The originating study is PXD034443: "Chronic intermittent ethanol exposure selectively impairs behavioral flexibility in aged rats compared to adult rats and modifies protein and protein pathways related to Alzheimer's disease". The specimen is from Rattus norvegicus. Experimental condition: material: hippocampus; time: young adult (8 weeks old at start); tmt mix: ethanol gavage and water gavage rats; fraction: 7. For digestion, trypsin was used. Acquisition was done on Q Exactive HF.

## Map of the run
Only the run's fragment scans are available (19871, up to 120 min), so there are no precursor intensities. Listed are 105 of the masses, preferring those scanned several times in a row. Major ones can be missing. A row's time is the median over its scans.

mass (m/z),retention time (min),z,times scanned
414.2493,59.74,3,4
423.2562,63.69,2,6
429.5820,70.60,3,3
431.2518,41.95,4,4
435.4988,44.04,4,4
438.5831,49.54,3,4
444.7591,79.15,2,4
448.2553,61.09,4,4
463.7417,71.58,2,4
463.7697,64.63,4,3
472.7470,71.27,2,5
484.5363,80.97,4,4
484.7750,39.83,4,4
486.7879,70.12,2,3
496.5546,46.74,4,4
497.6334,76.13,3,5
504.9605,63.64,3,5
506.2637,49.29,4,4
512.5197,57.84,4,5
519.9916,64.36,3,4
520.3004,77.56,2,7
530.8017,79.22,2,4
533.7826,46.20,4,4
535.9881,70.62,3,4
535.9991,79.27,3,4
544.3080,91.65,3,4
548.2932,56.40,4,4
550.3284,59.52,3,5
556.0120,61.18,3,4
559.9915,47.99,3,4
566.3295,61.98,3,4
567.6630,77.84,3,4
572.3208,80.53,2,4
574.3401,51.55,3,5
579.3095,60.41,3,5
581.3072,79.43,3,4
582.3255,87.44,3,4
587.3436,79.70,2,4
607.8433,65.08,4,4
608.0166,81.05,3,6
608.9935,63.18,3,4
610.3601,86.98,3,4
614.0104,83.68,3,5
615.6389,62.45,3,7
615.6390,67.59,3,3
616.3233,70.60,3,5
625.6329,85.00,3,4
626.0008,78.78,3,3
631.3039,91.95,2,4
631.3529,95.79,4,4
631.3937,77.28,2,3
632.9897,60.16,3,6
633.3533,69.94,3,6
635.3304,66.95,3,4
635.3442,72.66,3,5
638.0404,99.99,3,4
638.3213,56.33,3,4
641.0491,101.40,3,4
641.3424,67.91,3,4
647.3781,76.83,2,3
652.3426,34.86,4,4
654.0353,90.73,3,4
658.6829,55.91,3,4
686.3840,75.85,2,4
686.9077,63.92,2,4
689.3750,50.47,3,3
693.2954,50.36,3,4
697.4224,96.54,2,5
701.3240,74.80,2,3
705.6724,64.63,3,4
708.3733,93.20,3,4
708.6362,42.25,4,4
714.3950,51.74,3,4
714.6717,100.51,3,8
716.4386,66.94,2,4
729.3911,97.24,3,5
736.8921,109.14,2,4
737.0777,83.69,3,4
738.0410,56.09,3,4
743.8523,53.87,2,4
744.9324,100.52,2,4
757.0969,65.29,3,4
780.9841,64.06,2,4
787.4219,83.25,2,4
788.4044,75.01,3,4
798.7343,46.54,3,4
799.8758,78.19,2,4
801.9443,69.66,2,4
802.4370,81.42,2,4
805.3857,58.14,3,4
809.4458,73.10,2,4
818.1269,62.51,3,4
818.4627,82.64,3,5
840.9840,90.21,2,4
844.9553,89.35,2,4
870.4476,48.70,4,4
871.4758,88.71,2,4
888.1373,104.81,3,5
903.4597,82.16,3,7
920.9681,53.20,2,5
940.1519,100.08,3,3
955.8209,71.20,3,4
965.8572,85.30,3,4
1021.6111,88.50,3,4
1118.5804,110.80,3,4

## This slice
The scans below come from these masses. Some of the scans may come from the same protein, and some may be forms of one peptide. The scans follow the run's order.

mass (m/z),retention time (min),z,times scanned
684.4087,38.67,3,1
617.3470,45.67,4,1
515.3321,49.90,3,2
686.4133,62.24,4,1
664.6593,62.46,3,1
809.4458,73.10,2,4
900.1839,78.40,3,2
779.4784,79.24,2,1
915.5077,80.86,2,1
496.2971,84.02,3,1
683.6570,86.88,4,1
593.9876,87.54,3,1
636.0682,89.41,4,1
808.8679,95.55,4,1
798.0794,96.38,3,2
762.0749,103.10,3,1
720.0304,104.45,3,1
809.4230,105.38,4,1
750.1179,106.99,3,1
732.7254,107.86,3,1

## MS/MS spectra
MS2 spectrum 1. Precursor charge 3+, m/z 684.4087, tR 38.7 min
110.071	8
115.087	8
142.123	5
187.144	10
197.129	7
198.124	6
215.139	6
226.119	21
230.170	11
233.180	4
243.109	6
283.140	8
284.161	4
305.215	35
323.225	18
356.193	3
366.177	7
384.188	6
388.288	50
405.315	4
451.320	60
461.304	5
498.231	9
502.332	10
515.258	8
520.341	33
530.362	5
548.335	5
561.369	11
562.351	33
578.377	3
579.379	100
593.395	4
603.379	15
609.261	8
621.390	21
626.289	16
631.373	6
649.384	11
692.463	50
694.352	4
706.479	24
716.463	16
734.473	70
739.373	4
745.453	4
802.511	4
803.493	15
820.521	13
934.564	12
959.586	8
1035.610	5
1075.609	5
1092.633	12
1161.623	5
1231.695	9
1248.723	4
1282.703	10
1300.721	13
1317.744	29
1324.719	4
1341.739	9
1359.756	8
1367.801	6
What it could be:
1. ITSK[+304.2071]PQGTNQIQK[+304.2071] (99%)
Peak assignments:
110.071	8	?
115.087	8	?
142.123	5	?
187.144	10	a2
197.129	7	b2-H2O
198.124	6	internal PQ-CO
215.139	6	b2
226.119	21	internal PQ
230.170	11	?
233.180	4	?
243.109	6	internal NQ
283.140	8	internal PQG
284.161	4	b3-H2O
305.215	35	intact tag
323.225	18	?
356.193	3	internal NQI
366.177	7	?
384.188	6	internal PQGT
388.288	50	?
405.315	4	?
451.320	60	y1
461.304	5	?
498.231	9	internal PQGTN
502.332	10	internal SK[+304.2071]-H2O
515.258	8	?
520.341	33	internal SK[+304.2071]
530.362	5	internal K[+304.2071]P
548.335	5	?
561.369	11	y2-H2O
562.351	33	y2-NH3
578.377	3	?
579.379	100	y2
593.395	4	?
603.379	15	internal TSK[+304.2071]-H2O
609.261	8	?
621.390	21	internal TSK[+304.2071]
626.289	16	internal PQGTNQ
631.373	6	?
649.384	11	?
692.463	50	y3
694.352	4	?
706.479	24	a4
716.463	16	b4-H2O
734.473	70	b4
739.373	4	?
745.453	4	internal SK[+304.2071]PQ
802.511	4	y4-H2O
803.493	15	y4-NH3
820.521	13	y4
934.564	12	y5
959.586	8	b6
1035.610	5	y6
1075.609	5	y7-NH3
1092.633	12	y7
1161.623	5	?
1231.695	9	b9
1248.723	4	?
1282.703	10	?
1300.721	13	y9-NH3
1317.744	29	y9
1324.719	4	?
1341.739	9	b10-H2O
1359.756	8	b10
1367.801	6	?

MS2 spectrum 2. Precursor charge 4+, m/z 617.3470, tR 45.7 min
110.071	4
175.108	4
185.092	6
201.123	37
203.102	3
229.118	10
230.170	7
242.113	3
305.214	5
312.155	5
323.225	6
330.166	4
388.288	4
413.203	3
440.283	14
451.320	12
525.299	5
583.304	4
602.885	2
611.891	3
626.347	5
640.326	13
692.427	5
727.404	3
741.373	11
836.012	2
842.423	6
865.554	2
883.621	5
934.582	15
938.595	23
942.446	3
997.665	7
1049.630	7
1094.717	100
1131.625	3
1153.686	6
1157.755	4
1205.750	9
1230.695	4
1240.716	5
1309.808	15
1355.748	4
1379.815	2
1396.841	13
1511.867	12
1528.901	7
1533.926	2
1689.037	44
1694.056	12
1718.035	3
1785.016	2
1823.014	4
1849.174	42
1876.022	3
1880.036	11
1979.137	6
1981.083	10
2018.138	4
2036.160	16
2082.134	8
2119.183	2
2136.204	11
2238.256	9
What it could be:
1. [+304.2071]-DITTGYDSSQPNK[+304.2071]K[+304.2071] (99%)
Peak assignments:
110.071	4	?
175.108	4	?
185.092	6	?
201.123	37	?
203.102	3	?
229.118	10	?
230.170	7	?
242.113	3	?
305.214	5	intact tag
312.155	5	?
323.225	6	?
330.166	4	?
388.288	4	?
413.203	3	?
440.283	14	?
451.320	12	y1
525.299	5	?
583.304	4	?
602.885	2	?
611.891	3	y5++
626.347	5	?
640.326	13	?
692.427	5	?
727.404	3	?
741.373	11	?
836.012	2	?
842.423	6	?
865.554	2	?
883.621	5	y2
934.582	15	?
938.595	23	?
942.446	3	?
997.665	7	y3
1049.630	7	?
1094.717	100	y4
1131.625	3	?
1153.686	6	?
1157.755	4	?
1205.750	9	y5-NH3
1230.695	4	?
1240.716	5	?
1309.808	15	y6
1355.748	4	?
1379.815	2	y7-NH3
1396.841	13	y7
1511.867	12	y8
1528.901	7	?
1533.926	2	?
1689.037	44	?
1694.056	12	?
1718.035	3	?
1785.016	2	?
1823.014	4	?
1849.174	42	?
1876.022	3	?
1880.036	11	?
1979.137	6	?
1981.083	10	?
2018.138	4	?
2036.160	16	?
2082.134	8	?
2119.183	2	?
2136.204	11	?
2238.256	9	?

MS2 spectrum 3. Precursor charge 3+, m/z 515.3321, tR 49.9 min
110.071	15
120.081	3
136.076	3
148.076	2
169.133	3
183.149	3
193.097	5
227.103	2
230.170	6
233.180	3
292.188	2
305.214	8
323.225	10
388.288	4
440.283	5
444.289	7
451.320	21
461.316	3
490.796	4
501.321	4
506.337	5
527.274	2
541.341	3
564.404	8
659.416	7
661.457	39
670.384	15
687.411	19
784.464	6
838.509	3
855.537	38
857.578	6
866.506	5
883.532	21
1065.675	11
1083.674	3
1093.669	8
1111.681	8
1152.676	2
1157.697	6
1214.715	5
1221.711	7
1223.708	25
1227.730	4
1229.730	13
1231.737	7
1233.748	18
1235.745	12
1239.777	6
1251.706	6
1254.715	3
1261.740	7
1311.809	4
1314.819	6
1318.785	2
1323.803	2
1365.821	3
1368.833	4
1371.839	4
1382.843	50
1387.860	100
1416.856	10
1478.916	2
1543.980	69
What it could be:
1. [+304.2071]-RPEPVPLK[+304.2071] (99%)
Peak assignments:
110.071	15	?
120.081	3	?
136.076	3	?
148.076	2	?
169.133	3	?
183.149	3	?
193.097	5	?
227.103	2	?
230.170	6	?
233.180	3	?
292.188	2	?
305.214	8	intact tag
323.225	10	?
388.288	4	?
440.283	5	?
444.289	7	?
451.320	21	y1
461.316	3	b1
490.796	4	b6++
501.321	4	?
506.337	5	?
527.274	2	?
541.341	3	b2-NH3
564.404	8	y2
659.416	7	a3
661.457	39	y3
670.384	15	b3-NH3
687.411	19	b3
784.464	6	b4
838.509	3	?
855.537	38	a5
857.578	6	y5
866.506	5	b5-NH3
883.532	21	b5
1065.675	11	a7
1083.674	3	y7
1093.669	8	b7
1111.681	8	?
1152.676	2	?
1157.697	6	?
1214.715	5	?
1221.711	7	?
1223.708	25	?
1227.730	4	?
1229.730	13	?
1231.737	7	?
1233.748	18	?
1235.745	12	?
1239.777	6	?
1251.706	6	?
1254.715	3	?
1261.740	7	?
1311.809	4	?
1314.819	6	?
1318.785	2	?
1323.803	2	?
1365.821	3	?
1368.833	4	?
1371.839	4	?
1382.843	50	?
1387.860	100	?
1416.856	10	?
1478.916	2	?
1543.980	69	prec

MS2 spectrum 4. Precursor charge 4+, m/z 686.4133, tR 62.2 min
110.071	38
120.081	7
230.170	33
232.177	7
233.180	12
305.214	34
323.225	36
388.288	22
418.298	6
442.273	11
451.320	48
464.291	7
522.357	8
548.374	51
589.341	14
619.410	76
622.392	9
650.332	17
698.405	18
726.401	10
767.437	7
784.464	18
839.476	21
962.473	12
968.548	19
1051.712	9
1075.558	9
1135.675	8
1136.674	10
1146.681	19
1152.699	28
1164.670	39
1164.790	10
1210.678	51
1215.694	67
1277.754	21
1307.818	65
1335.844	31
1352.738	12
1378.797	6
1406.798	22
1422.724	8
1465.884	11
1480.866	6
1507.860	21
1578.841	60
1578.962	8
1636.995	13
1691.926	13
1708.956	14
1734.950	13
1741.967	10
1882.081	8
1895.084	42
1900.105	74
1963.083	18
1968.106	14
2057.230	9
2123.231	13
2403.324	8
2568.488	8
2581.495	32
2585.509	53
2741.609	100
What it could be:
1. [+304.2071]-PRPEPSPVIEGDLK[+304.2071]PAK[+304.2071] (98%)
Peak assignments:
110.071	38	?
120.081	7	?
230.170	33	?
232.177	7	?
233.180	12	?
305.214	34	intact tag
323.225	36	?
388.288	22	?
418.298	6	?
442.273	11	?
451.320	48	y1
464.291	7	?
522.357	8	y2
548.374	51	?
589.341	14	?
619.410	76	y3
622.392	9	?
650.332	17	?
698.405	18	?
726.401	10	?
767.437	7	b4-NH3
784.464	18	b4
839.476	21	?
962.473	12	?
968.548	19	b6
1051.712	9	y4
1075.558	9	?
1135.675	8	?
1136.674	10	a8
1146.681	19	?
1152.699	28	?
1164.670	39	b8
1164.790	10	y5
1210.678	51	?
1215.694	67	?
1277.754	21	b9
1307.818	65	?
1335.844	31	?
1352.738	12	?
1378.797	6	a10
1406.798	22	b10
1422.724	8	?
1465.884	11	y8
1480.866	6	?
1507.860	21	?
1578.841	60	b12
1578.962	8	y9
1636.995	13	?
1691.926	13	b13
1708.956	14	?
1734.950	13	?
1741.967	10	?
1882.081	8	?
1895.084	42	?
1900.105	74	?
1963.083	18	?
1968.106	14	?
2057.230	9	?
2123.231	13	?
2403.324	8	?
2568.488	8	?
2581.495	32	?
2585.509	53	?
2741.609	100	?

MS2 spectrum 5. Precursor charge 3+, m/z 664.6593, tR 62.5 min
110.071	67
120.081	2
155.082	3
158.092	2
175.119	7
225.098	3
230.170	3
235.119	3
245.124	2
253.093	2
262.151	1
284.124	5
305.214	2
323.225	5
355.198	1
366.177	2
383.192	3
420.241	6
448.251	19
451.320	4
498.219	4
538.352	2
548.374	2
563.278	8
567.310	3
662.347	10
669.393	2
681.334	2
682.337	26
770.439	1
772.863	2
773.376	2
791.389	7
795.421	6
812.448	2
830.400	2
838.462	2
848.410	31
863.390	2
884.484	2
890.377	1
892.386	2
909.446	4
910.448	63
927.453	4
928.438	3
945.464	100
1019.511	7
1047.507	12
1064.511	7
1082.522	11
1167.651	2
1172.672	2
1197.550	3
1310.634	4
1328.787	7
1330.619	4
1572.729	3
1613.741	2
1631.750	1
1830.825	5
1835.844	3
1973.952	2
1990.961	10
What it could be:
1. [+304.2071]-DFDLDHPGEVDSVSR (99%)
Peak assignments:
110.071	67	imm. H
120.081	2	imm. F
155.082	3	internal PG
158.092	2	y1-NH3
175.119	7	y1
225.098	3	internal DH-CO
230.170	3	?
235.119	3	internal HP
245.124	2	y2-NH3
253.093	2	internal DH
262.151	1	y2
284.124	5	internal PGE
305.214	2	intact tag
323.225	5	?
355.198	1	?
366.177	2	internal LDH
383.192	3	internal PGEV
420.241	6	b1
448.251	19	y4
451.320	4	?
498.219	4	internal PGEVD
538.352	2	?
548.374	2	?
563.278	8	y5
567.310	3	b2
662.347	10	y6
669.393	2	?
681.334	2	?
682.337	26	b3
770.439	1	?
772.863	2	b11++
773.376	2	y7-H2O
791.389	7	y7
795.421	6	b4
812.448	2	?
830.400	2	y8-H2O
838.462	2	?
848.410	31	y8
863.390	2	?
884.484	2	?
890.377	1	?
892.386	2	?
909.446	4	?
910.448	63	b5
927.453	4	y9-H2O
928.438	3	y9-NH3
945.464	100	y9
1019.511	7	a6
1047.507	12	b6
1064.511	7	y10-H2O
1082.522	11	y10
1167.651	2	?
1172.672	2	?
1197.550	3	y11
1310.634	4	y12
1328.787	7	?
1330.619	4	b9
1572.729	3	y14
1613.741	2	b12-H2O
1631.750	1	b12
1830.825	5	?
1835.844	3	?
1973.952	2	?
1990.961	10	?

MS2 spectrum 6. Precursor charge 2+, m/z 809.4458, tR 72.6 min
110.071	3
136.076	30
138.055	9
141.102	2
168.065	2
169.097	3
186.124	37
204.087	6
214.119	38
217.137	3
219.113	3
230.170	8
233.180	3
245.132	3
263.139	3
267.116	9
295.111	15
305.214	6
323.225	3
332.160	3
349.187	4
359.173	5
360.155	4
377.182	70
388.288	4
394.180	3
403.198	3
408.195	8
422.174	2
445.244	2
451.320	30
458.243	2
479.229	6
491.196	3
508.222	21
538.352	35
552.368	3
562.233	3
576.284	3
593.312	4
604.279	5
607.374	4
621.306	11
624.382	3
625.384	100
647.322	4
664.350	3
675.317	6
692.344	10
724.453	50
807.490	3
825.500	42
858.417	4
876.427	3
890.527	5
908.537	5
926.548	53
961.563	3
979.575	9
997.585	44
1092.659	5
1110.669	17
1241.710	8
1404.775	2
What it could be:
1. NVYMLATTVSSK[+304.2071] (99%)
Peak assignments:
110.071	3	?
136.076	30	imm. Y
138.055	9	?
141.102	2	?
168.065	2	?
169.097	3	?
186.124	37	a2
204.087	6	?
214.119	38	b2
217.137	3	internal ML-CO
219.113	3	?
230.170	8	?
233.180	3	?
245.132	3	internal ML
263.139	3	internal VY
267.116	9	internal YM-CO
295.111	15	internal YM
305.214	6	intact tag
323.225	3	?
332.160	3	?
349.187	4	a3
359.173	5	b3-H2O
360.155	4	b3-NH3
377.182	70	b3
388.288	4	?
394.180	3	internal VYM
403.198	3	?
408.195	8	internal YML
422.174	2	?
445.244	2	?
451.320	30	y1
458.243	2	?
479.229	6	internal YMLA
491.196	3	b4-NH3
508.222	21	b4
538.352	35	y2
552.368	3	?
562.233	3	?
576.284	3	?
593.312	4	a5
604.279	5	b5-NH3
607.374	4	y3-H2O
621.306	11	b5
624.382	3	?
625.384	100	y3
647.322	4	?
664.350	3	a6
675.317	6	b6-NH3
692.344	10	b6
724.453	50	y4
807.490	3	y5-H2O
825.500	42	y5
858.417	4	?
876.427	3	b8-H2O
890.527	5	?
908.537	5	y6-H2O
926.548	53	y6
961.563	3	?
979.575	9	y7-H2O
997.585	44	y7
1092.659	5	y8-H2O
1110.669	17	y8
1241.710	8	y9
1404.775	2	y10

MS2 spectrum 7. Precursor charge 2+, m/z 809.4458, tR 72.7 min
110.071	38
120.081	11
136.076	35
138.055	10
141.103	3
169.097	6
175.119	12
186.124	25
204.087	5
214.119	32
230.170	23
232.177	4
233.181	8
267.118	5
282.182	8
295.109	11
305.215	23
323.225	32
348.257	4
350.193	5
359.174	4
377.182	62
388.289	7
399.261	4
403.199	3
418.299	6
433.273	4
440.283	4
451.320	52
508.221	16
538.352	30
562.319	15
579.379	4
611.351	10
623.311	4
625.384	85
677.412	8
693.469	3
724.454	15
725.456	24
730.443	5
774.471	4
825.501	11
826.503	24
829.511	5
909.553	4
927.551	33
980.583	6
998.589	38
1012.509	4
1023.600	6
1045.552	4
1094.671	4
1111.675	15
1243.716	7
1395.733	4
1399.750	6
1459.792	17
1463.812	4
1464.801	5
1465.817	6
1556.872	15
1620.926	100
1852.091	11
The same precursor as scan 6 and at about the same time. Recurring here: scan 6's b2, b3, b4, y1, y2, y3, y4 and y5.
What it could be:
1. NVYMLATTVSSK[+304.2071] (99%)
Peak assignments:
110.071	38	?
120.081	11	?
136.076	35	imm. Y
138.055	10	?
141.103	3	?
169.097	6	?
175.119	12	?
186.124	25	a2
204.087	5	?
214.119	32	b2
230.170	23	?
232.177	4	?
233.181	8	?
267.118	5	?
282.182	8	?
295.109	11	?
305.215	23	intact tag
323.225	32	?
348.257	4	?
350.193	5	?
359.174	4	b3-H2O
377.182	62	b3
388.289	7	?
399.261	4	?
403.199	3	?
418.299	6	?
433.273	4	?
440.283	4	?
451.320	52	y1
508.221	16	b4
538.352	30	y2
562.319	15	?
579.379	4	?
611.351	10	?
623.311	4	?
625.384	85	y3
677.412	8	?
693.469	3	?
724.454	15	y4
725.456	24	?
730.443	5	?
774.471	4	?
825.501	11	y5
826.503	24	?
829.511	5	?
909.553	4	?
927.551	33	?
980.583	6	?
998.589	38	?
1012.509	4	?
1023.600	6	?
1045.552	4	?
1094.671	4	?
1111.675	15	?
1243.716	7	?
1395.733	4	?
1399.750	6	?
1459.792	17	?
1463.812	4	?
1464.801	5	?
1465.817	6	?
1556.872	15	?
1620.926	100	?
1852.091	11	?

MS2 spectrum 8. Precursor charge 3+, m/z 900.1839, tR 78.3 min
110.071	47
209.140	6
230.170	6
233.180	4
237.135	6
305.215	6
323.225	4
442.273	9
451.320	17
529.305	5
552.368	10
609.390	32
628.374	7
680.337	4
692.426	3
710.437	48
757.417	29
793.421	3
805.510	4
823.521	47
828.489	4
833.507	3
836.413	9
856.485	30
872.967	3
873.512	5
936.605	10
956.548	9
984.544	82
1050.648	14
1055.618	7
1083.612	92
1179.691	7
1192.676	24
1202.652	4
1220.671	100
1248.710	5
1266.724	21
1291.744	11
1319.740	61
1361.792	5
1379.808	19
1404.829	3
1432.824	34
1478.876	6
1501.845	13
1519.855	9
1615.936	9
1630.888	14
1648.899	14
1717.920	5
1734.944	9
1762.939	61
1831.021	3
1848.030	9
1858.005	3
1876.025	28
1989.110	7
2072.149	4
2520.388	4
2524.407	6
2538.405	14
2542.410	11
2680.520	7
What it could be:
1. [+304.2071]-HSVEVQVHVLSENILTGTK[+304.2071] (99%)
Peak assignments:
110.071	47	imm. H
209.140	6	internal VH-CO
230.170	6	?
233.180	4	?
237.135	6	internal VH
305.215	6	intact tag
323.225	4	?
442.273	9	b1
451.320	17	y1
529.305	5	b2
552.368	10	y2
609.390	32	y3
628.374	7	b3
680.337	4	?
692.426	3	y4-H2O
710.437	48	y4
757.417	29	b4
793.421	3	?
805.510	4	y5-H2O
823.521	47	y5
828.489	4	a5
833.507	3	?
836.413	9	?
856.485	30	b5
872.967	3	b13-H2O++
873.512	5	?
936.605	10	y6
956.548	9	a6
984.544	82	b6
1050.648	14	y7
1055.618	7	a7
1083.612	92	b7
1179.691	7	y8
1192.676	24	a8
1202.652	4	b8-H2O
1220.671	100	b8
1248.710	5	y9-H2O
1266.724	21	y9
1291.744	11	a9
1319.740	61	b9
1361.792	5	y10-H2O
1379.808	19	y10
1404.829	3	a10
1432.824	34	b10
1478.876	6	y11
1501.845	13	b11-H2O
1519.855	9	b11
1615.936	9	y12
1630.888	14	b12-H2O
1648.899	14	b12
1717.920	5	?
1734.944	9	a13
1762.939	61	b13
1831.021	3	?
1848.030	9	a14
1858.005	3	b14-H2O
1876.025	28	b14
1989.110	7	b15
2072.149	4	b16-H2O
2520.388	4	?
2524.407	6	?
2538.405	14	?
2542.410	11	?
2680.520	7	?

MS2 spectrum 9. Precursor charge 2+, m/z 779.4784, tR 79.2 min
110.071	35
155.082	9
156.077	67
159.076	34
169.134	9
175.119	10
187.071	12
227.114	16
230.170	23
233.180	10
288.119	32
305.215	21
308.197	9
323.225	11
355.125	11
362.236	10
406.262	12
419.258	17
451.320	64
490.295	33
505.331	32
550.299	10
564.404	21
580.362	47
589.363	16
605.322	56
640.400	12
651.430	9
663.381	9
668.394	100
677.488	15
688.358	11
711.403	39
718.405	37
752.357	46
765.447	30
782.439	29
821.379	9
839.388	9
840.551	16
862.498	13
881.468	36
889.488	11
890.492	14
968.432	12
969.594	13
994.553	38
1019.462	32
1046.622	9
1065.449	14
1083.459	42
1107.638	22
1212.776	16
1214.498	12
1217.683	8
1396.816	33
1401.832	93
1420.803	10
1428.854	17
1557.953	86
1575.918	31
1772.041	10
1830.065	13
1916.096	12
What it could be:
1. [+304.2071]-GQVEYLLK[+304.2071] (99%)
Peak assignments:
110.071	35	?
155.082	9	?
156.077	67	?
159.076	34	?
169.134	9	?
175.119	10	?
187.071	12	?
227.114	16	?
230.170	23	?
233.180	10	?
288.119	32	?
305.215	21	intact tag
308.197	9	?
323.225	11	?
355.125	11	?
362.236	10	b1
406.262	12	?
419.258	17	?
451.320	64	y1
490.295	33	b2
505.331	32	?
550.299	10	?
564.404	21	y2
580.362	47	?
589.363	16	b3
605.322	56	?
640.400	12	?
651.430	9	?
663.381	9	?
668.394	100	?
677.488	15	y3
688.358	11	?
711.403	39	?
718.405	37	b4
752.357	46	?
765.447	30	?
782.439	29	?
821.379	9	?
839.388	9	?
840.551	16	y4
862.498	13	?
881.468	36	b5
889.488	11	?
890.492	14	?
968.432	12	?
969.594	13	y5
994.553	38	b6
1019.462	32	?
1046.622	9	?
1065.449	14	?
1083.459	42	?
1107.638	22	b7
1212.776	16	?
1214.498	12	?
1217.683	8	?
1396.816	33	?
1401.832	93	?
1420.803	10	?
1428.854	17	?
1557.953	86	prec
1575.918	31	?
1772.041	10	?
1830.065	13	?
1916.096	12	?

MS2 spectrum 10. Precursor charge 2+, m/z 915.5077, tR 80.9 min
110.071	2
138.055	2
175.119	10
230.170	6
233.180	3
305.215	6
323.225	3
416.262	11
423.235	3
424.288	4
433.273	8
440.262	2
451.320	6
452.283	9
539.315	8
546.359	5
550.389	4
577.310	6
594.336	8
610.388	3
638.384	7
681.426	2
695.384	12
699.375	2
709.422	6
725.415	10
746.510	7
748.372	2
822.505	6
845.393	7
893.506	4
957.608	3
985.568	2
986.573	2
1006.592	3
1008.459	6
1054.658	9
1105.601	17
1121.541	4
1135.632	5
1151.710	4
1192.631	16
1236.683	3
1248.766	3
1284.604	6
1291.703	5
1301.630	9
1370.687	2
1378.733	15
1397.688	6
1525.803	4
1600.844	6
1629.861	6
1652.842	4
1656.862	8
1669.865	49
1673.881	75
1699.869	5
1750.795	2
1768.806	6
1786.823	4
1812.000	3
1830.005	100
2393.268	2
What it could be:
1. [+304.2071]-FSVSPALETPGPPAR (99%)
Peak assignments:
110.071	2	?
138.055	2	?
175.119	10	y1
230.170	6	?
233.180	3	?
305.215	6	intact tag
323.225	3	?
416.262	11	?
423.235	3	y4-NH3
424.288	4	a1
433.273	8	?
440.262	2	y4
451.320	6	?
452.283	9	b1
539.315	8	b2
546.359	5	?
550.389	4	?
577.310	6	y6-NH3
594.336	8	y6
610.388	3	a3
638.384	7	b3
681.426	2	?
695.384	12	y7
699.375	2	?
709.422	6	?
725.415	10	b4
746.510	7	?
748.372	2	?
822.505	6	?
845.393	7	?
893.506	4	b6
957.608	3	?
985.568	2	?
986.573	2	?
1006.592	3	b7
1008.459	6	?
1054.658	9	?
1105.601	17	y11
1121.541	4	?
1135.632	5	b8
1151.710	4	?
1192.631	16	y12
1236.683	3	b9
1248.766	3	?
1284.604	6	?
1291.703	5	y13
1301.630	9	?
1370.687	2	?
1378.733	15	y14
1397.688	6	?
1525.803	4	?
1600.844	6	?
1629.861	6	?
1652.842	4	?
1656.862	8	?
1669.865	49	?
1673.881	75	?
1699.869	5	?
1750.795	2	?
1768.806	6	?
1786.823	4	?
1812.000	3	?
1830.005	100	prec
2393.268	2	?

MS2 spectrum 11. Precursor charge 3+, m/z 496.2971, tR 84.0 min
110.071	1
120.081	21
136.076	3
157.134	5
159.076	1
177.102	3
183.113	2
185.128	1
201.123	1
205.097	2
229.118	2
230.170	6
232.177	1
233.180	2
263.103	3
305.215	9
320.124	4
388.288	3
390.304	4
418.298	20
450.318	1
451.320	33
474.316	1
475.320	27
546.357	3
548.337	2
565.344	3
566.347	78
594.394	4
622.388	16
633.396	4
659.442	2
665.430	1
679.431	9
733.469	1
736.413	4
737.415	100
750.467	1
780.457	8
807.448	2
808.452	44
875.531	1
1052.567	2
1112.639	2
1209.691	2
What it could be:
1. [+304.2071]-LGFDAIDK[+304.2071] (99%)
Peak assignments:
110.071	1	?
120.081	21	imm. F
136.076	3	?
157.134	5	internal AI-CO
159.076	1	?
177.102	3	internal GF-CO
183.113	2	?
185.128	1	internal AI
201.123	1	internal ID-CO
205.097	2	internal GF
229.118	2	internal ID
230.170	6	?
232.177	1	?
233.180	2	?
263.103	3	internal FD
305.215	9	intact tag
320.124	4	internal GFD
388.288	3	?
390.304	4	a1
418.298	20	b1
450.318	1	?
451.320	33	y1
474.316	1	?
475.320	27	b2
546.357	3	?
548.337	2	y2-H2O
565.344	3	?
566.347	78	y2
594.394	4	a3
622.388	16	b3
633.396	4	?
659.442	2	?
665.430	1	?
679.431	9	y3
733.469	1	?
736.413	4	?
737.415	100	b4
750.467	1	y4
780.457	8	a5
807.448	2	?
808.452	44	b5
875.531	1	?
1052.567	2	y7-NH3
1112.639	2	?
1209.691	2	?

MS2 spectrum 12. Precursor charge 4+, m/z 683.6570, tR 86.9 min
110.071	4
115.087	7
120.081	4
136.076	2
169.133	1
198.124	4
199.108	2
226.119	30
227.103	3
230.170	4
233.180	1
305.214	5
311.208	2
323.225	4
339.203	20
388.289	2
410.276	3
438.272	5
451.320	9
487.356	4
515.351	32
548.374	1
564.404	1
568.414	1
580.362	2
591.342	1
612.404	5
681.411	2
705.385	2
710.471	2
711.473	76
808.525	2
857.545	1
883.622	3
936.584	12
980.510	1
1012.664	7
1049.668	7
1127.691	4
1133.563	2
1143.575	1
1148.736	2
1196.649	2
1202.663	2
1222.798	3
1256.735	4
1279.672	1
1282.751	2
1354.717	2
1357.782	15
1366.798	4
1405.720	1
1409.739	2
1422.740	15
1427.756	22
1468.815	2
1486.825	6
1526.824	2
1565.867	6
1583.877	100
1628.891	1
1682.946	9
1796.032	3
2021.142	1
What it could be:
1. [+304.2071]-PLPVPQLVPETEDEK[+304.2071]K[+304.2071] (99%)
Peak assignments:
110.071	4	?
115.087	7	?
120.081	4	?
136.076	2	?
169.133	1	?
198.124	4	internal PQ-CO
199.108	2	internal PE-CO
226.119	30	internal PQ
227.103	3	internal PE
230.170	4	?
233.180	1	?
305.214	5	intact tag
311.208	2	?
323.225	4	?
339.203	20	internal PQL
388.289	2	?
410.276	3	?
438.272	5	internal VPQL
451.320	9	y1
487.356	4	a2
515.351	32	b2
548.374	1	?
564.404	1	?
568.414	1	?
580.362	2	?
591.342	1	?
612.404	5	b3
681.411	2	?
705.385	2	?
710.471	2	?
711.473	76	b4
808.525	2	b5
857.545	1	?
883.622	3	y2
936.584	12	b6
980.510	1	?
1012.664	7	y3
1049.668	7	b7
1127.691	4	y4
1133.563	2	?
1143.575	1	?
1148.736	2	b8
1196.649	2	?
1202.663	2	?
1222.798	3	?
1256.735	4	y5
1279.672	1	?
1282.751	2	?
1354.717	2	?
1357.782	15	y6
1366.798	4	?
1405.720	1	?
1409.739	2	?
1422.740	15	?
1427.756	22	?
1468.815	2	y7-H2O
1486.825	6	y7
1526.824	2	?
1565.867	6	y8-H2O
1583.877	100	y8
1628.891	1	?
1682.946	9	y9
1796.032	3	y10
2021.142	1	y12

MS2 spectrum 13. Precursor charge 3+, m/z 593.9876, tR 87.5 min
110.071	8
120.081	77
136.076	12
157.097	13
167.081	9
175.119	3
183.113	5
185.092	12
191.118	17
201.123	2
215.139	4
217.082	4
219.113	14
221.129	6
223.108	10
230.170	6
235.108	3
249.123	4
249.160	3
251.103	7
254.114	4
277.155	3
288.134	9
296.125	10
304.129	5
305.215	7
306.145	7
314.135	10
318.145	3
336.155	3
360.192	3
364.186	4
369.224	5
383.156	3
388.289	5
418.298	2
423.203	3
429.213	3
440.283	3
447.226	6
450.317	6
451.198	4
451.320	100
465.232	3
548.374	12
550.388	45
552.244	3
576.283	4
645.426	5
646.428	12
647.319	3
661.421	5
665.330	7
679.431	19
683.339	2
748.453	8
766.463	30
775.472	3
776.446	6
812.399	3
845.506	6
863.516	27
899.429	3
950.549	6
What it could be:
1. FASYLTFSPSEVK[+304.2071] (99%)
Peak assignments:
110.071	8	?
120.081	77	imm. F
136.076	12	imm. Y
157.097	13	internal SP-CO
167.081	9	internal SP-H2O
175.119	3	?
183.113	5	?
185.092	12	internal SP
191.118	17	a2
201.123	2	?
215.139	4	internal LT
217.082	4	internal SE
219.113	14	b2
221.129	6	internal TF-CO
223.108	10	internal SY-CO
230.170	6	?
235.108	3	internal FS
249.123	4	internal TF
249.160	3	internal YL-CO
251.103	7	internal SY
254.114	4	?
277.155	3	internal YL
288.134	9	b3-H2O
296.125	10	internal PSE-H2O
304.129	5	?
305.215	7	intact tag
306.145	7	b3
314.135	10	internal PSE
318.145	3	internal TFS-H2O
336.155	3	internal TFS
360.192	3	?
364.186	4	internal SYL
369.224	5	?
383.156	3	?
388.289	5	?
418.298	2	?
423.203	3	?
429.213	3	?
440.283	3	?
447.226	6	?
450.317	6	?
451.198	4	b4-H2O
451.320	100	y1
465.232	3	internal SYLT
548.374	12	?
550.388	45	y2
552.244	3	?
576.283	4	?
645.426	5	?
646.428	12	?
647.319	3	?
661.421	5	y3-H2O
665.330	7	b6-H2O
679.431	19	y3
683.339	2	b6
748.453	8	y4-H2O
766.463	30	y4
775.472	3	?
776.446	6	?
812.399	3	b7-H2O
845.506	6	y5-H2O
863.516	27	y5
899.429	3	b8-H2O
950.549	6	y6

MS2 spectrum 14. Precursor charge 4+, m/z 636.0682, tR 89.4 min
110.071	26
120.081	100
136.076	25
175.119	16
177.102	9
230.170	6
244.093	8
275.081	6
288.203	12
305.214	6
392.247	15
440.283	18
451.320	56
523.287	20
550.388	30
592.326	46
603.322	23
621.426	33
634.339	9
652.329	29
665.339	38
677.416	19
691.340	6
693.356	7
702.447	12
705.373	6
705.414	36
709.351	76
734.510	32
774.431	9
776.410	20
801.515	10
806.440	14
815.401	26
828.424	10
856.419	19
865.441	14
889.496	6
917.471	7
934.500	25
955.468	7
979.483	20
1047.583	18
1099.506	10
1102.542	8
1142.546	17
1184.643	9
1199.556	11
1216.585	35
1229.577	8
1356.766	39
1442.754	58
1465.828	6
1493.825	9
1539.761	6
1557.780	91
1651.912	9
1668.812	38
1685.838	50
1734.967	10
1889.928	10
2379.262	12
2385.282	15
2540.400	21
What it could be:
1. [+304.2071]-SMEGFQDLLNMRPDQSNVR (99%)
Peak assignments:
110.071	26	?
120.081	100	imm. F
136.076	25	?
175.119	16	y1
177.102	9	?
230.170	6	?
244.093	8	internal QD
275.081	6	?
288.203	12	?
305.214	6	intact tag
392.247	15	b1
440.283	18	?
451.320	56	?
523.287	20	b2
550.388	30	?
592.326	46	?
603.322	23	y5
621.426	33	?
634.339	9	?
652.329	29	b3
665.339	38	y11++
677.416	19	?
691.340	6	b4-H2O
693.356	7	?
702.447	12	?
705.373	6	?
705.414	36	?
709.351	76	b4
734.510	32	?
774.431	9	?
776.410	20	?
801.515	10	?
806.440	14	?
815.401	26	y7
828.424	10	a5
856.419	19	b5
865.441	14	?
889.496	6	?
917.471	7	?
934.500	25	?
955.468	7	?
979.483	20	?
1047.583	18	?
1099.506	10	b7
1102.542	8	y9
1142.546	17	?
1184.643	9	?
1199.556	11	y10-NH3
1216.585	35	y10
1229.577	8	?
1356.766	39	?
1442.754	58	y12
1465.828	6	?
1493.825	9	?
1539.761	6	y13-H2O
1557.780	91	y13
1651.912	9	?
1668.812	38	y14-NH3
1685.838	50	y14
1734.967	10	?
1889.928	10	y16
2379.262	12	?
2385.282	15	?
2540.400	21	?

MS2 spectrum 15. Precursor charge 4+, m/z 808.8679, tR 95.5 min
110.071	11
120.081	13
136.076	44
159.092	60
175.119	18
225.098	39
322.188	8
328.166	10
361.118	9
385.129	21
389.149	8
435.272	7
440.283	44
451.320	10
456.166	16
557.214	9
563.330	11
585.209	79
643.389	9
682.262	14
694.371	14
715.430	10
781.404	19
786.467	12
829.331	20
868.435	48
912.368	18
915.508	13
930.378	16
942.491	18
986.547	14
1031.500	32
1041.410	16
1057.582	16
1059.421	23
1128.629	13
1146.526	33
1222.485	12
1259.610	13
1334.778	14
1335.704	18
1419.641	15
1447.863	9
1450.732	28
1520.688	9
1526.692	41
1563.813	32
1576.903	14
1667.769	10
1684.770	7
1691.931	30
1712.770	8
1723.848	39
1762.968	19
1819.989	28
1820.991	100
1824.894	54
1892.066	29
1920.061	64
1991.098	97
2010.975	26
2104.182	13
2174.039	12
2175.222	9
What it could be:
1. [+304.2071]-SHC[+57.0215]AEPFTEYWTC[+57.0215]LDYSSMQLFR (99%)
Peak assignments:
110.071	11	imm. H
120.081	13	imm. F
136.076	44	imm. Y
159.092	60	imm. W
175.119	18	y1
225.098	39	?
322.188	8	y2
328.166	10	?
361.118	9	internal C[+57.0215]AE
385.129	21	?
389.149	8	internal C[+57.0215]LD
435.272	7	y3
440.283	44	?
451.320	10	?
456.166	16	?
557.214	9	?
563.330	11	y4
585.209	79	?
643.389	9	?
682.262	14	?
694.371	14	y5
715.430	10	?
781.404	19	y6
786.467	12	?
829.331	20	?
868.435	48	y7
912.368	18	?
915.508	13	?
930.378	16	?
942.491	18	?
986.547	14	?
1031.500	32	y8
1041.410	16	?
1057.582	16	?
1059.421	23	?
1128.629	13	?
1146.526	33	y9
1222.485	12	?
1259.610	13	y10
1334.778	14	?
1335.704	18	?
1419.641	15	y11
1447.863	9	?
1450.732	28	?
1520.688	9	y12
1526.692	41	b10
1563.813	32	?
1576.903	14	?
1667.769	10	?
1684.770	7	a11
1691.931	30	?
1712.770	8	b11
1723.848	39	?
1762.968	19	?
1819.989	28	?
1820.991	100	?
1824.894	54	?
1892.066	29	?
1920.061	64	?
1991.098	97	?
2010.975	26	?
2104.182	13	?
2174.039	12	?
2175.222	9	?

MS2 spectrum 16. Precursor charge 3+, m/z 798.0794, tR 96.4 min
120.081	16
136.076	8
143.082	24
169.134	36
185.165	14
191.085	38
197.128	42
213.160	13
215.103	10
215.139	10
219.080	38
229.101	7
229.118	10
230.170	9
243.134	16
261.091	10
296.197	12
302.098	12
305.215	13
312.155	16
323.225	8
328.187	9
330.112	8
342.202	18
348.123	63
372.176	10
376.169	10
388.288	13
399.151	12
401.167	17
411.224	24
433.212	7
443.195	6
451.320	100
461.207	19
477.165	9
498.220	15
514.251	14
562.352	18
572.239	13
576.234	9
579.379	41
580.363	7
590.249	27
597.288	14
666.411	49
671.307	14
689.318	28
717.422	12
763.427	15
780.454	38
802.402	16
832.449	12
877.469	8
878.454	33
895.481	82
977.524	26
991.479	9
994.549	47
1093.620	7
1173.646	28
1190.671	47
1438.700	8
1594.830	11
What it could be:
1. SMEIEVLVDADPVVDNSQK[+304.2071] (99%)
Peak assignments:
120.081	16	?
136.076	8	?
143.082	24	?
169.134	36	internal PV-CO
185.165	14	internal VL-CO
191.085	38	a2
197.128	42	internal PV
213.160	13	internal VL
215.103	10	internal VD
215.139	10	internal EI-CO
219.080	38	b2
229.101	7	?
229.118	10	internal EV
230.170	9	?
243.134	16	internal EI
261.091	10	internal ME
296.197	12	internal PVV
302.098	12	internal DAD
305.215	13	intact tag
312.155	16	internal DPV
323.225	8	?
328.187	9	internal LVD
330.112	8	b3-H2O
342.202	18	internal IEV
348.123	63	b3
372.176	10	internal EIE
376.169	10	?
388.288	13	?
399.151	12	internal DADP
401.167	17	internal VDAD
411.224	24	internal DPVV
433.212	7	a4
443.195	6	b4-H2O
451.320	100	y1
461.207	19	b4
477.165	9	?
498.220	15	?
514.251	14	?
562.352	18	y2-NH3
572.239	13	b5-H2O
576.234	9	?
579.379	41	y2
580.363	7	?
590.249	27	b5
597.288	14	?
666.411	49	y3
671.307	14	b6-H2O
689.318	28	b6
717.422	12	?
763.427	15	y4-NH3
780.454	38	y4
802.402	16	b7
832.449	12	?
877.469	8	y5-H2O
878.454	33	y5-NH3
895.481	82	y5
977.524	26	y6-NH3
991.479	9	?
994.549	47	y6
1093.620	7	y7
1173.646	28	y8-NH3
1190.671	47	y8
1438.700	8	?
1594.830	11	?

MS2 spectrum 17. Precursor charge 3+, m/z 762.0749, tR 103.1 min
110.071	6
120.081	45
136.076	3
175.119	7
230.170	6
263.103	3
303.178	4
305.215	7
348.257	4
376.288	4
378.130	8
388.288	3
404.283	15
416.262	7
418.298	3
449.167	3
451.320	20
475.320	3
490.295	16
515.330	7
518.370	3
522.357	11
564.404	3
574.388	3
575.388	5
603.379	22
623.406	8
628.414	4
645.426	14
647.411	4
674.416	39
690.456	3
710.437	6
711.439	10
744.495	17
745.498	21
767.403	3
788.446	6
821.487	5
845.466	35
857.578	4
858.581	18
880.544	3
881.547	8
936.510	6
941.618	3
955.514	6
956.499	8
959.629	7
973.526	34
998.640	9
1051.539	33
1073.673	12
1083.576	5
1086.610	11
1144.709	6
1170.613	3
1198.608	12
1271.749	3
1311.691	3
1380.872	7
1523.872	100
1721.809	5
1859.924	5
What it could be:
1. [+304.2071]-GQIAFDDFIQGC[+57.0215]IVLQR (99%)
Peak assignments:
110.071	6	?
120.081	45	imm. F
136.076	3	?
175.119	7	y1
230.170	6	?
263.103	3	internal FD
303.178	4	y2
305.215	7	intact tag
348.257	4	?
376.288	4	?
378.130	8	internal FDD
388.288	3	?
404.283	15	?
416.262	7	y3
418.298	3	?
449.167	3	internal AFDD
451.320	20	?
475.320	3	?
490.295	16	b2
515.330	7	y4
518.370	3	?
522.357	11	?
564.404	3	?
574.388	3	?
575.388	5	a3
603.379	22	b3
623.406	8	?
628.414	4	y5
645.426	14	?
647.411	4	?
674.416	39	b4
690.456	3	?
710.437	6	?
711.439	10	?
744.495	17	?
745.498	21	?
767.403	3	?
788.446	6	y6
821.487	5	b5
845.466	35	y7
857.578	4	?
858.581	18	?
880.544	3	?
881.547	8	?
936.510	6	b6
941.618	3	?
955.514	6	?
956.499	8	y8-NH3
959.629	7	?
973.526	34	y8
998.640	9	?
1051.539	33	b7
1073.673	12	?
1083.576	5	?
1086.610	11	y9
1144.709	6	?
1170.613	3	a8
1198.608	12	b8
1271.749	3	?
1311.691	3	b9
1380.872	7	?
1523.872	100	?
1721.809	5	?
1859.924	5	?
Looks chimeric with: [+304.2071]-GLVAVITGGASGLGLSTAK[+304.2071], 3+, precursor 760.80. Ions: y1 (451.320); b2 (475.320); y2 (522.357); b3 (574.388); y3 (623.406); b4 (645.426); y4 (710.437); b5 (744.495); b6 (857.578); y6 (880.544)

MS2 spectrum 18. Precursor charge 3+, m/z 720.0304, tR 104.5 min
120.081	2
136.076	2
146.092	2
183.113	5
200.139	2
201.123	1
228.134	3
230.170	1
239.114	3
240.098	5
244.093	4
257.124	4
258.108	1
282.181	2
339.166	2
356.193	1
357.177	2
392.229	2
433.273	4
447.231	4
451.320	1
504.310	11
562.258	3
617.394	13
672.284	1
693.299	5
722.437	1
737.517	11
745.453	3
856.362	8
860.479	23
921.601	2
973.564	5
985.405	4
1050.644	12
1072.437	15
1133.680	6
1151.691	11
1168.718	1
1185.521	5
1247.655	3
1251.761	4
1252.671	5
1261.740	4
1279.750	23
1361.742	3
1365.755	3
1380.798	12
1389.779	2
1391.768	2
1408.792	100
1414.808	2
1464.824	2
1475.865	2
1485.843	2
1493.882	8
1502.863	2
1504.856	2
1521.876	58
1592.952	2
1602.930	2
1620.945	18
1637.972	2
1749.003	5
What it could be: unknown

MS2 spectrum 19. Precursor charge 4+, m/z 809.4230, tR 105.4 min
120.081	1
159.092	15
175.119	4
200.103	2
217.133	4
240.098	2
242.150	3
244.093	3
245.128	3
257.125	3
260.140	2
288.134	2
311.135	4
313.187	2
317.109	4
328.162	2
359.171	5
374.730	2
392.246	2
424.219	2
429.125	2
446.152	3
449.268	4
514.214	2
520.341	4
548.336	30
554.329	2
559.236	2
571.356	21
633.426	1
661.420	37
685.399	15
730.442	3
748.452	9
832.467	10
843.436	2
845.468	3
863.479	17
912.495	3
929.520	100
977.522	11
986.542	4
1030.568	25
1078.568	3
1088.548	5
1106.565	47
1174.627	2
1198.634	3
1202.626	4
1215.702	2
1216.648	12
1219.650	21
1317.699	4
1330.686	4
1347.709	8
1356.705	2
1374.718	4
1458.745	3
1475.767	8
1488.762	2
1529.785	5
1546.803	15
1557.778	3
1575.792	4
What it could be:
1. [+304.2071]-SGVISDNELQQALSNGTWTPFNPVTVR (99%)
Peak assignments:
120.081	1	imm. F
159.092	15	imm. W
175.119	4	y1
200.103	2	internal QA
217.133	4	internal PF-CO
240.098	2	?
242.150	3	internal LQ
244.093	3	internal NE
245.128	3	internal PF
257.125	3	internal QQ
260.140	2	internal TW-CO
288.134	2	internal TW
311.135	4	?
313.187	2	internal QAL
317.109	4	internal SDN
328.162	2	internal QQA
359.171	5	internal PFN
374.730	2	?
392.246	2	b1
424.219	2	?
429.125	2	?
446.152	3	internal SDNE
449.268	4	b2
514.214	2	?
520.341	4	a3
548.336	30	b3
554.329	2	y5-NH3
559.236	2	?
571.356	21	y5
633.426	1	a4
661.420	37	b4
685.399	15	y6
730.442	3	b5-H2O
748.452	9	b5
832.467	10	y7
843.436	2	?
845.468	3	b6-H2O
863.479	17	b6
912.495	3	y8-NH3
929.520	100	y8
977.522	11	b7
986.542	4	?
1030.568	25	y9
1078.568	3	a8
1088.548	5	b8-H2O
1106.565	47	b8
1174.627	2	?
1198.634	3	y10-H2O
1202.626	4	b9-NH3
1215.702	2	?
1216.648	12	y10
1219.650	21	b9
1317.699	4	y11
1330.686	4	b10-NH3
1347.709	8	b10
1356.705	2	y12-H2O
1374.718	4	y12
1458.745	3	b11-NH3
1475.767	8	b11
1488.762	2	y13
1529.785	5	b12-NH3
1546.803	15	b12
1557.778	3	y14-H2O
1575.792	4	y14

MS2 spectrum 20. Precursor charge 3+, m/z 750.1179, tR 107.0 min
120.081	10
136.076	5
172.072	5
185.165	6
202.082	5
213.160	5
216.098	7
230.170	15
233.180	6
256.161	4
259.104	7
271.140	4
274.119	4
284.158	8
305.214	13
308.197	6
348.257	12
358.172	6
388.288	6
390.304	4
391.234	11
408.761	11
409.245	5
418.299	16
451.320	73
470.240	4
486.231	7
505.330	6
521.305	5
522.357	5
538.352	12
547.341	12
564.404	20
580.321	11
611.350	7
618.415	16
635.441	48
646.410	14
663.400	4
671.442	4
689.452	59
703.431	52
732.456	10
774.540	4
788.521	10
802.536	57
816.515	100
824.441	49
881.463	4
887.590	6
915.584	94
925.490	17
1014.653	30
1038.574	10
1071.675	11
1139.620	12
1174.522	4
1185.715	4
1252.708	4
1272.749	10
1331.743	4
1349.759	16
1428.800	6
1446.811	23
What it could be:
1. [+304.2071]-LSLALPPLTLTPFPGPGPR (99%)
Peak assignments:
120.081	10	imm. F
136.076	5	?
172.072	5	?
185.165	6	?
202.082	5	?
213.160	5	?
216.098	7	?
230.170	15	?
233.180	6	?
256.161	4	?
259.104	7	?
271.140	4	?
274.119	4	?
284.158	8	?
305.214	13	intact tag
308.197	6	internal LPP
348.257	12	?
358.172	6	?
388.288	6	?
390.304	4	a1
391.234	11	?
408.761	11	?
409.245	5	internal PPLT
418.299	16	b1
451.320	73	?
470.240	4	?
486.231	7	?
505.330	6	b2
521.305	5	?
522.357	5	?
538.352	12	?
547.341	12	?
564.404	20	?
580.321	11	y6
611.350	7	?
618.415	16	b3
635.441	48	?
646.410	14	?
663.400	4	?
671.442	4	b4-H2O
689.452	59	b4
703.431	52	?
732.456	10	?
774.540	4	a5
788.521	10	?
802.536	57	b5
816.515	100	?
824.441	49	y8
881.463	4	?
887.590	6	?
915.584	94	?
925.490	17	y9
1014.653	30	?
1038.574	10	y10
1071.675	11	?
1139.620	12	y11
1174.522	4	?
1185.715	4	?
1252.708	4	y12
1272.749	10	?
1331.743	4	y13-H2O
1349.759	16	y13
1428.800	6	y14-H2O
1446.811	23	y14

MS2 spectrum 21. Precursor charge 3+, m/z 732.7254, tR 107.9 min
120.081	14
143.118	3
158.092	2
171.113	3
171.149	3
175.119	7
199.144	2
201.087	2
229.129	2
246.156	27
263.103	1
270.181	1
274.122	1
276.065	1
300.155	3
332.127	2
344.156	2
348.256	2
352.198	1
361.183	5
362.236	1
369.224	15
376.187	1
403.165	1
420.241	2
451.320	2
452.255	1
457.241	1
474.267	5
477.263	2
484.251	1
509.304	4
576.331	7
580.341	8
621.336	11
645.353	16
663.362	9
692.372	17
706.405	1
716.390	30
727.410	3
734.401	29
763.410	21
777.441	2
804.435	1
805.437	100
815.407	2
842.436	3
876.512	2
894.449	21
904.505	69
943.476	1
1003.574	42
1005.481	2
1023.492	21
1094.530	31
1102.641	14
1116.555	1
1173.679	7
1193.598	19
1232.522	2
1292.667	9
What it could be:
1. [+304.2071]-DGVSAAVVVAEMAAFLDAR (99%)
Peak assignments:
120.081	14	imm. F
143.118	3	internal AV-CO
158.092	2	y1-NH3
171.113	3	internal AV
171.149	3	internal VV-CO
175.119	7	y1
199.144	2	internal VV
201.087	2	internal AE
229.129	2	y2-NH3
246.156	27	y2
263.103	1	?
270.181	1	internal AVV
274.122	1	internal MAA
276.065	1	?
300.155	3	internal VAE
332.127	2	internal AEM
344.156	2	y3-NH3
348.256	2	?
352.198	1	?
361.183	5	y3
362.236	1	?
369.224	15	?
376.187	1	internal FLD
403.165	1	internal AEMA
420.241	2	b1
451.320	2	?
452.255	1	?
457.241	1	y4-NH3
474.267	5	y4
477.263	2	b2
484.251	1	?
509.304	4	?
576.331	7	b3
580.341	8	?
621.336	11	y5
645.353	16	b4-H2O
663.362	9	b4
692.372	17	y6
706.405	1	a5
716.390	30	b5-H2O
727.410	3	?
734.401	29	b5
763.410	21	y7
777.441	2	a6
804.435	1	?
805.437	100	b6
815.407	2	?
842.436	3	?
876.512	2	a7
894.449	21	y8
904.505	69	b7
943.476	1	?
1003.574	42	b8
1005.481	2	y9-H2O
1023.492	21	y9
1094.530	31	y10
1102.641	14	b9
1116.555	1	?
1173.679	7	b10
1193.598	19	y11
1232.522	2	?
1292.667	9	y12

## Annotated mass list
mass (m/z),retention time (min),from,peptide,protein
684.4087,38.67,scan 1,ITSK[+304.2071]PQGTNQIQK[+304.2071],Sugp2
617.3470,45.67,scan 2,[+304.2071]-DITTGYDSSQPNK[+304.2071]K[+304.2071],Pgm2l1
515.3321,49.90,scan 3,[+304.2071]-RPEPVPLK[+304.2071],Lmtk3
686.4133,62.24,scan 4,[+304.2071]-PRPEPSPVIEGDLK[+304.2071]PAK[+304.2071],Ndufa8
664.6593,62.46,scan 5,[+304.2071]-DFDLDHPGEVDSVSR,Sugp2
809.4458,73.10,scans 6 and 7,NVYMLATTVSSK[+304.2071],Pgm2l1
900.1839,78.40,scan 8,[+304.2071]-HSVEVQVHVLSENILTGTK[+304.2071],Acot7
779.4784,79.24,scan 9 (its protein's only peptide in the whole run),[+304.2071]-GQVEYLLK[+304.2071],Cbx5 (rests on one peptide)
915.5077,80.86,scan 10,[+304.2071]-FSVSPALETPGPPAR,Lmtk3
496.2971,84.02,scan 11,[+304.2071]-LGFDAIDK[+304.2071],Sugp2
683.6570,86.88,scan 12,[+304.2071]-PLPVPQLVPETEDEK[+304.2071]K[+304.2071],Acot7
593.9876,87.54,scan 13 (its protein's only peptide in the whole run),FASYLTFSPSEVK[+304.2071],Aldh18a1 (rests on one peptide)
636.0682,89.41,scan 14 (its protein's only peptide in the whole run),[+304.2071]-SMEGFQDLLNMRPDQSNVR,Slc12a6 (rests on one peptide)
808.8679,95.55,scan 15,[+304.2071]-SHC[+57.0215]AEPFTEYWTC[+57.0215]LDYSSMQLFR,Ndufa8
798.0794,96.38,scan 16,SMEIEVLVDADPVVDNSQK[+304.2071],Acot7
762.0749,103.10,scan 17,[+304.2071]-GQIAFDDFIQGC[+57.0215]IVLQR,Pdcd6
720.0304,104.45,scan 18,no label,-
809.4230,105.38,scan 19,[+304.2071]-SGVISDNELQQALSNGTWTPFNPVTVR,Pdcd6
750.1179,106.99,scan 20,[+304.2071]-LSLALPPLTLTPFPGPGPR,Lmtk3
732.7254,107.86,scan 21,[+304.2071]-DGVSAAVVVAEMAAFLDAR,Pgm2l1

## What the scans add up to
- Scans 1, 5 and 11: 3 peptides of Splicing factor, arginine/serine-rich 14 (Predicted) (Sugp2, A6KA71). These scans cover residues 181-195, 251-263 and 304-311 of its 1068 residues.
- Scans 2, 6, 7 and 21: 3 peptides of RCG40012, isoform CRA_a (Pgm2l1, A6I6M0). These scans cover residues 380-391, 448-466 and 529-542 of its 621 residues.
- Scans 3, 10 and 20: 3 peptides of non-specific serine/threonine protein kinase (Lmtk3, F1LSB5). These scans cover residues 1157-1164, 1228-1246 and 1424-1438 of its 1450 residues.
- Scans 4 and 15: 2 peptides of NADH dehydrogenase [ubiquinone] 1 alpha subcomplex subunit 8 (Ndufa8, F7EXQ7). These scans cover residues 127-149 and 197-213 of its 223 residues.
- Scans 8, 12 and 16: 3 peptides of Cytosolic acyl coenzyme A thioester hydrolase (Acot7, Q64559). These scans cover residues 135-153, 304-322 and 342-357 of its 381 residues.
- Scans 17 and 19: 2 peptides of Programmed cell death protein 6 (Pdcd6, G3V7W1). These scans cover residues 40-66 and 144-160 of its 191 residues.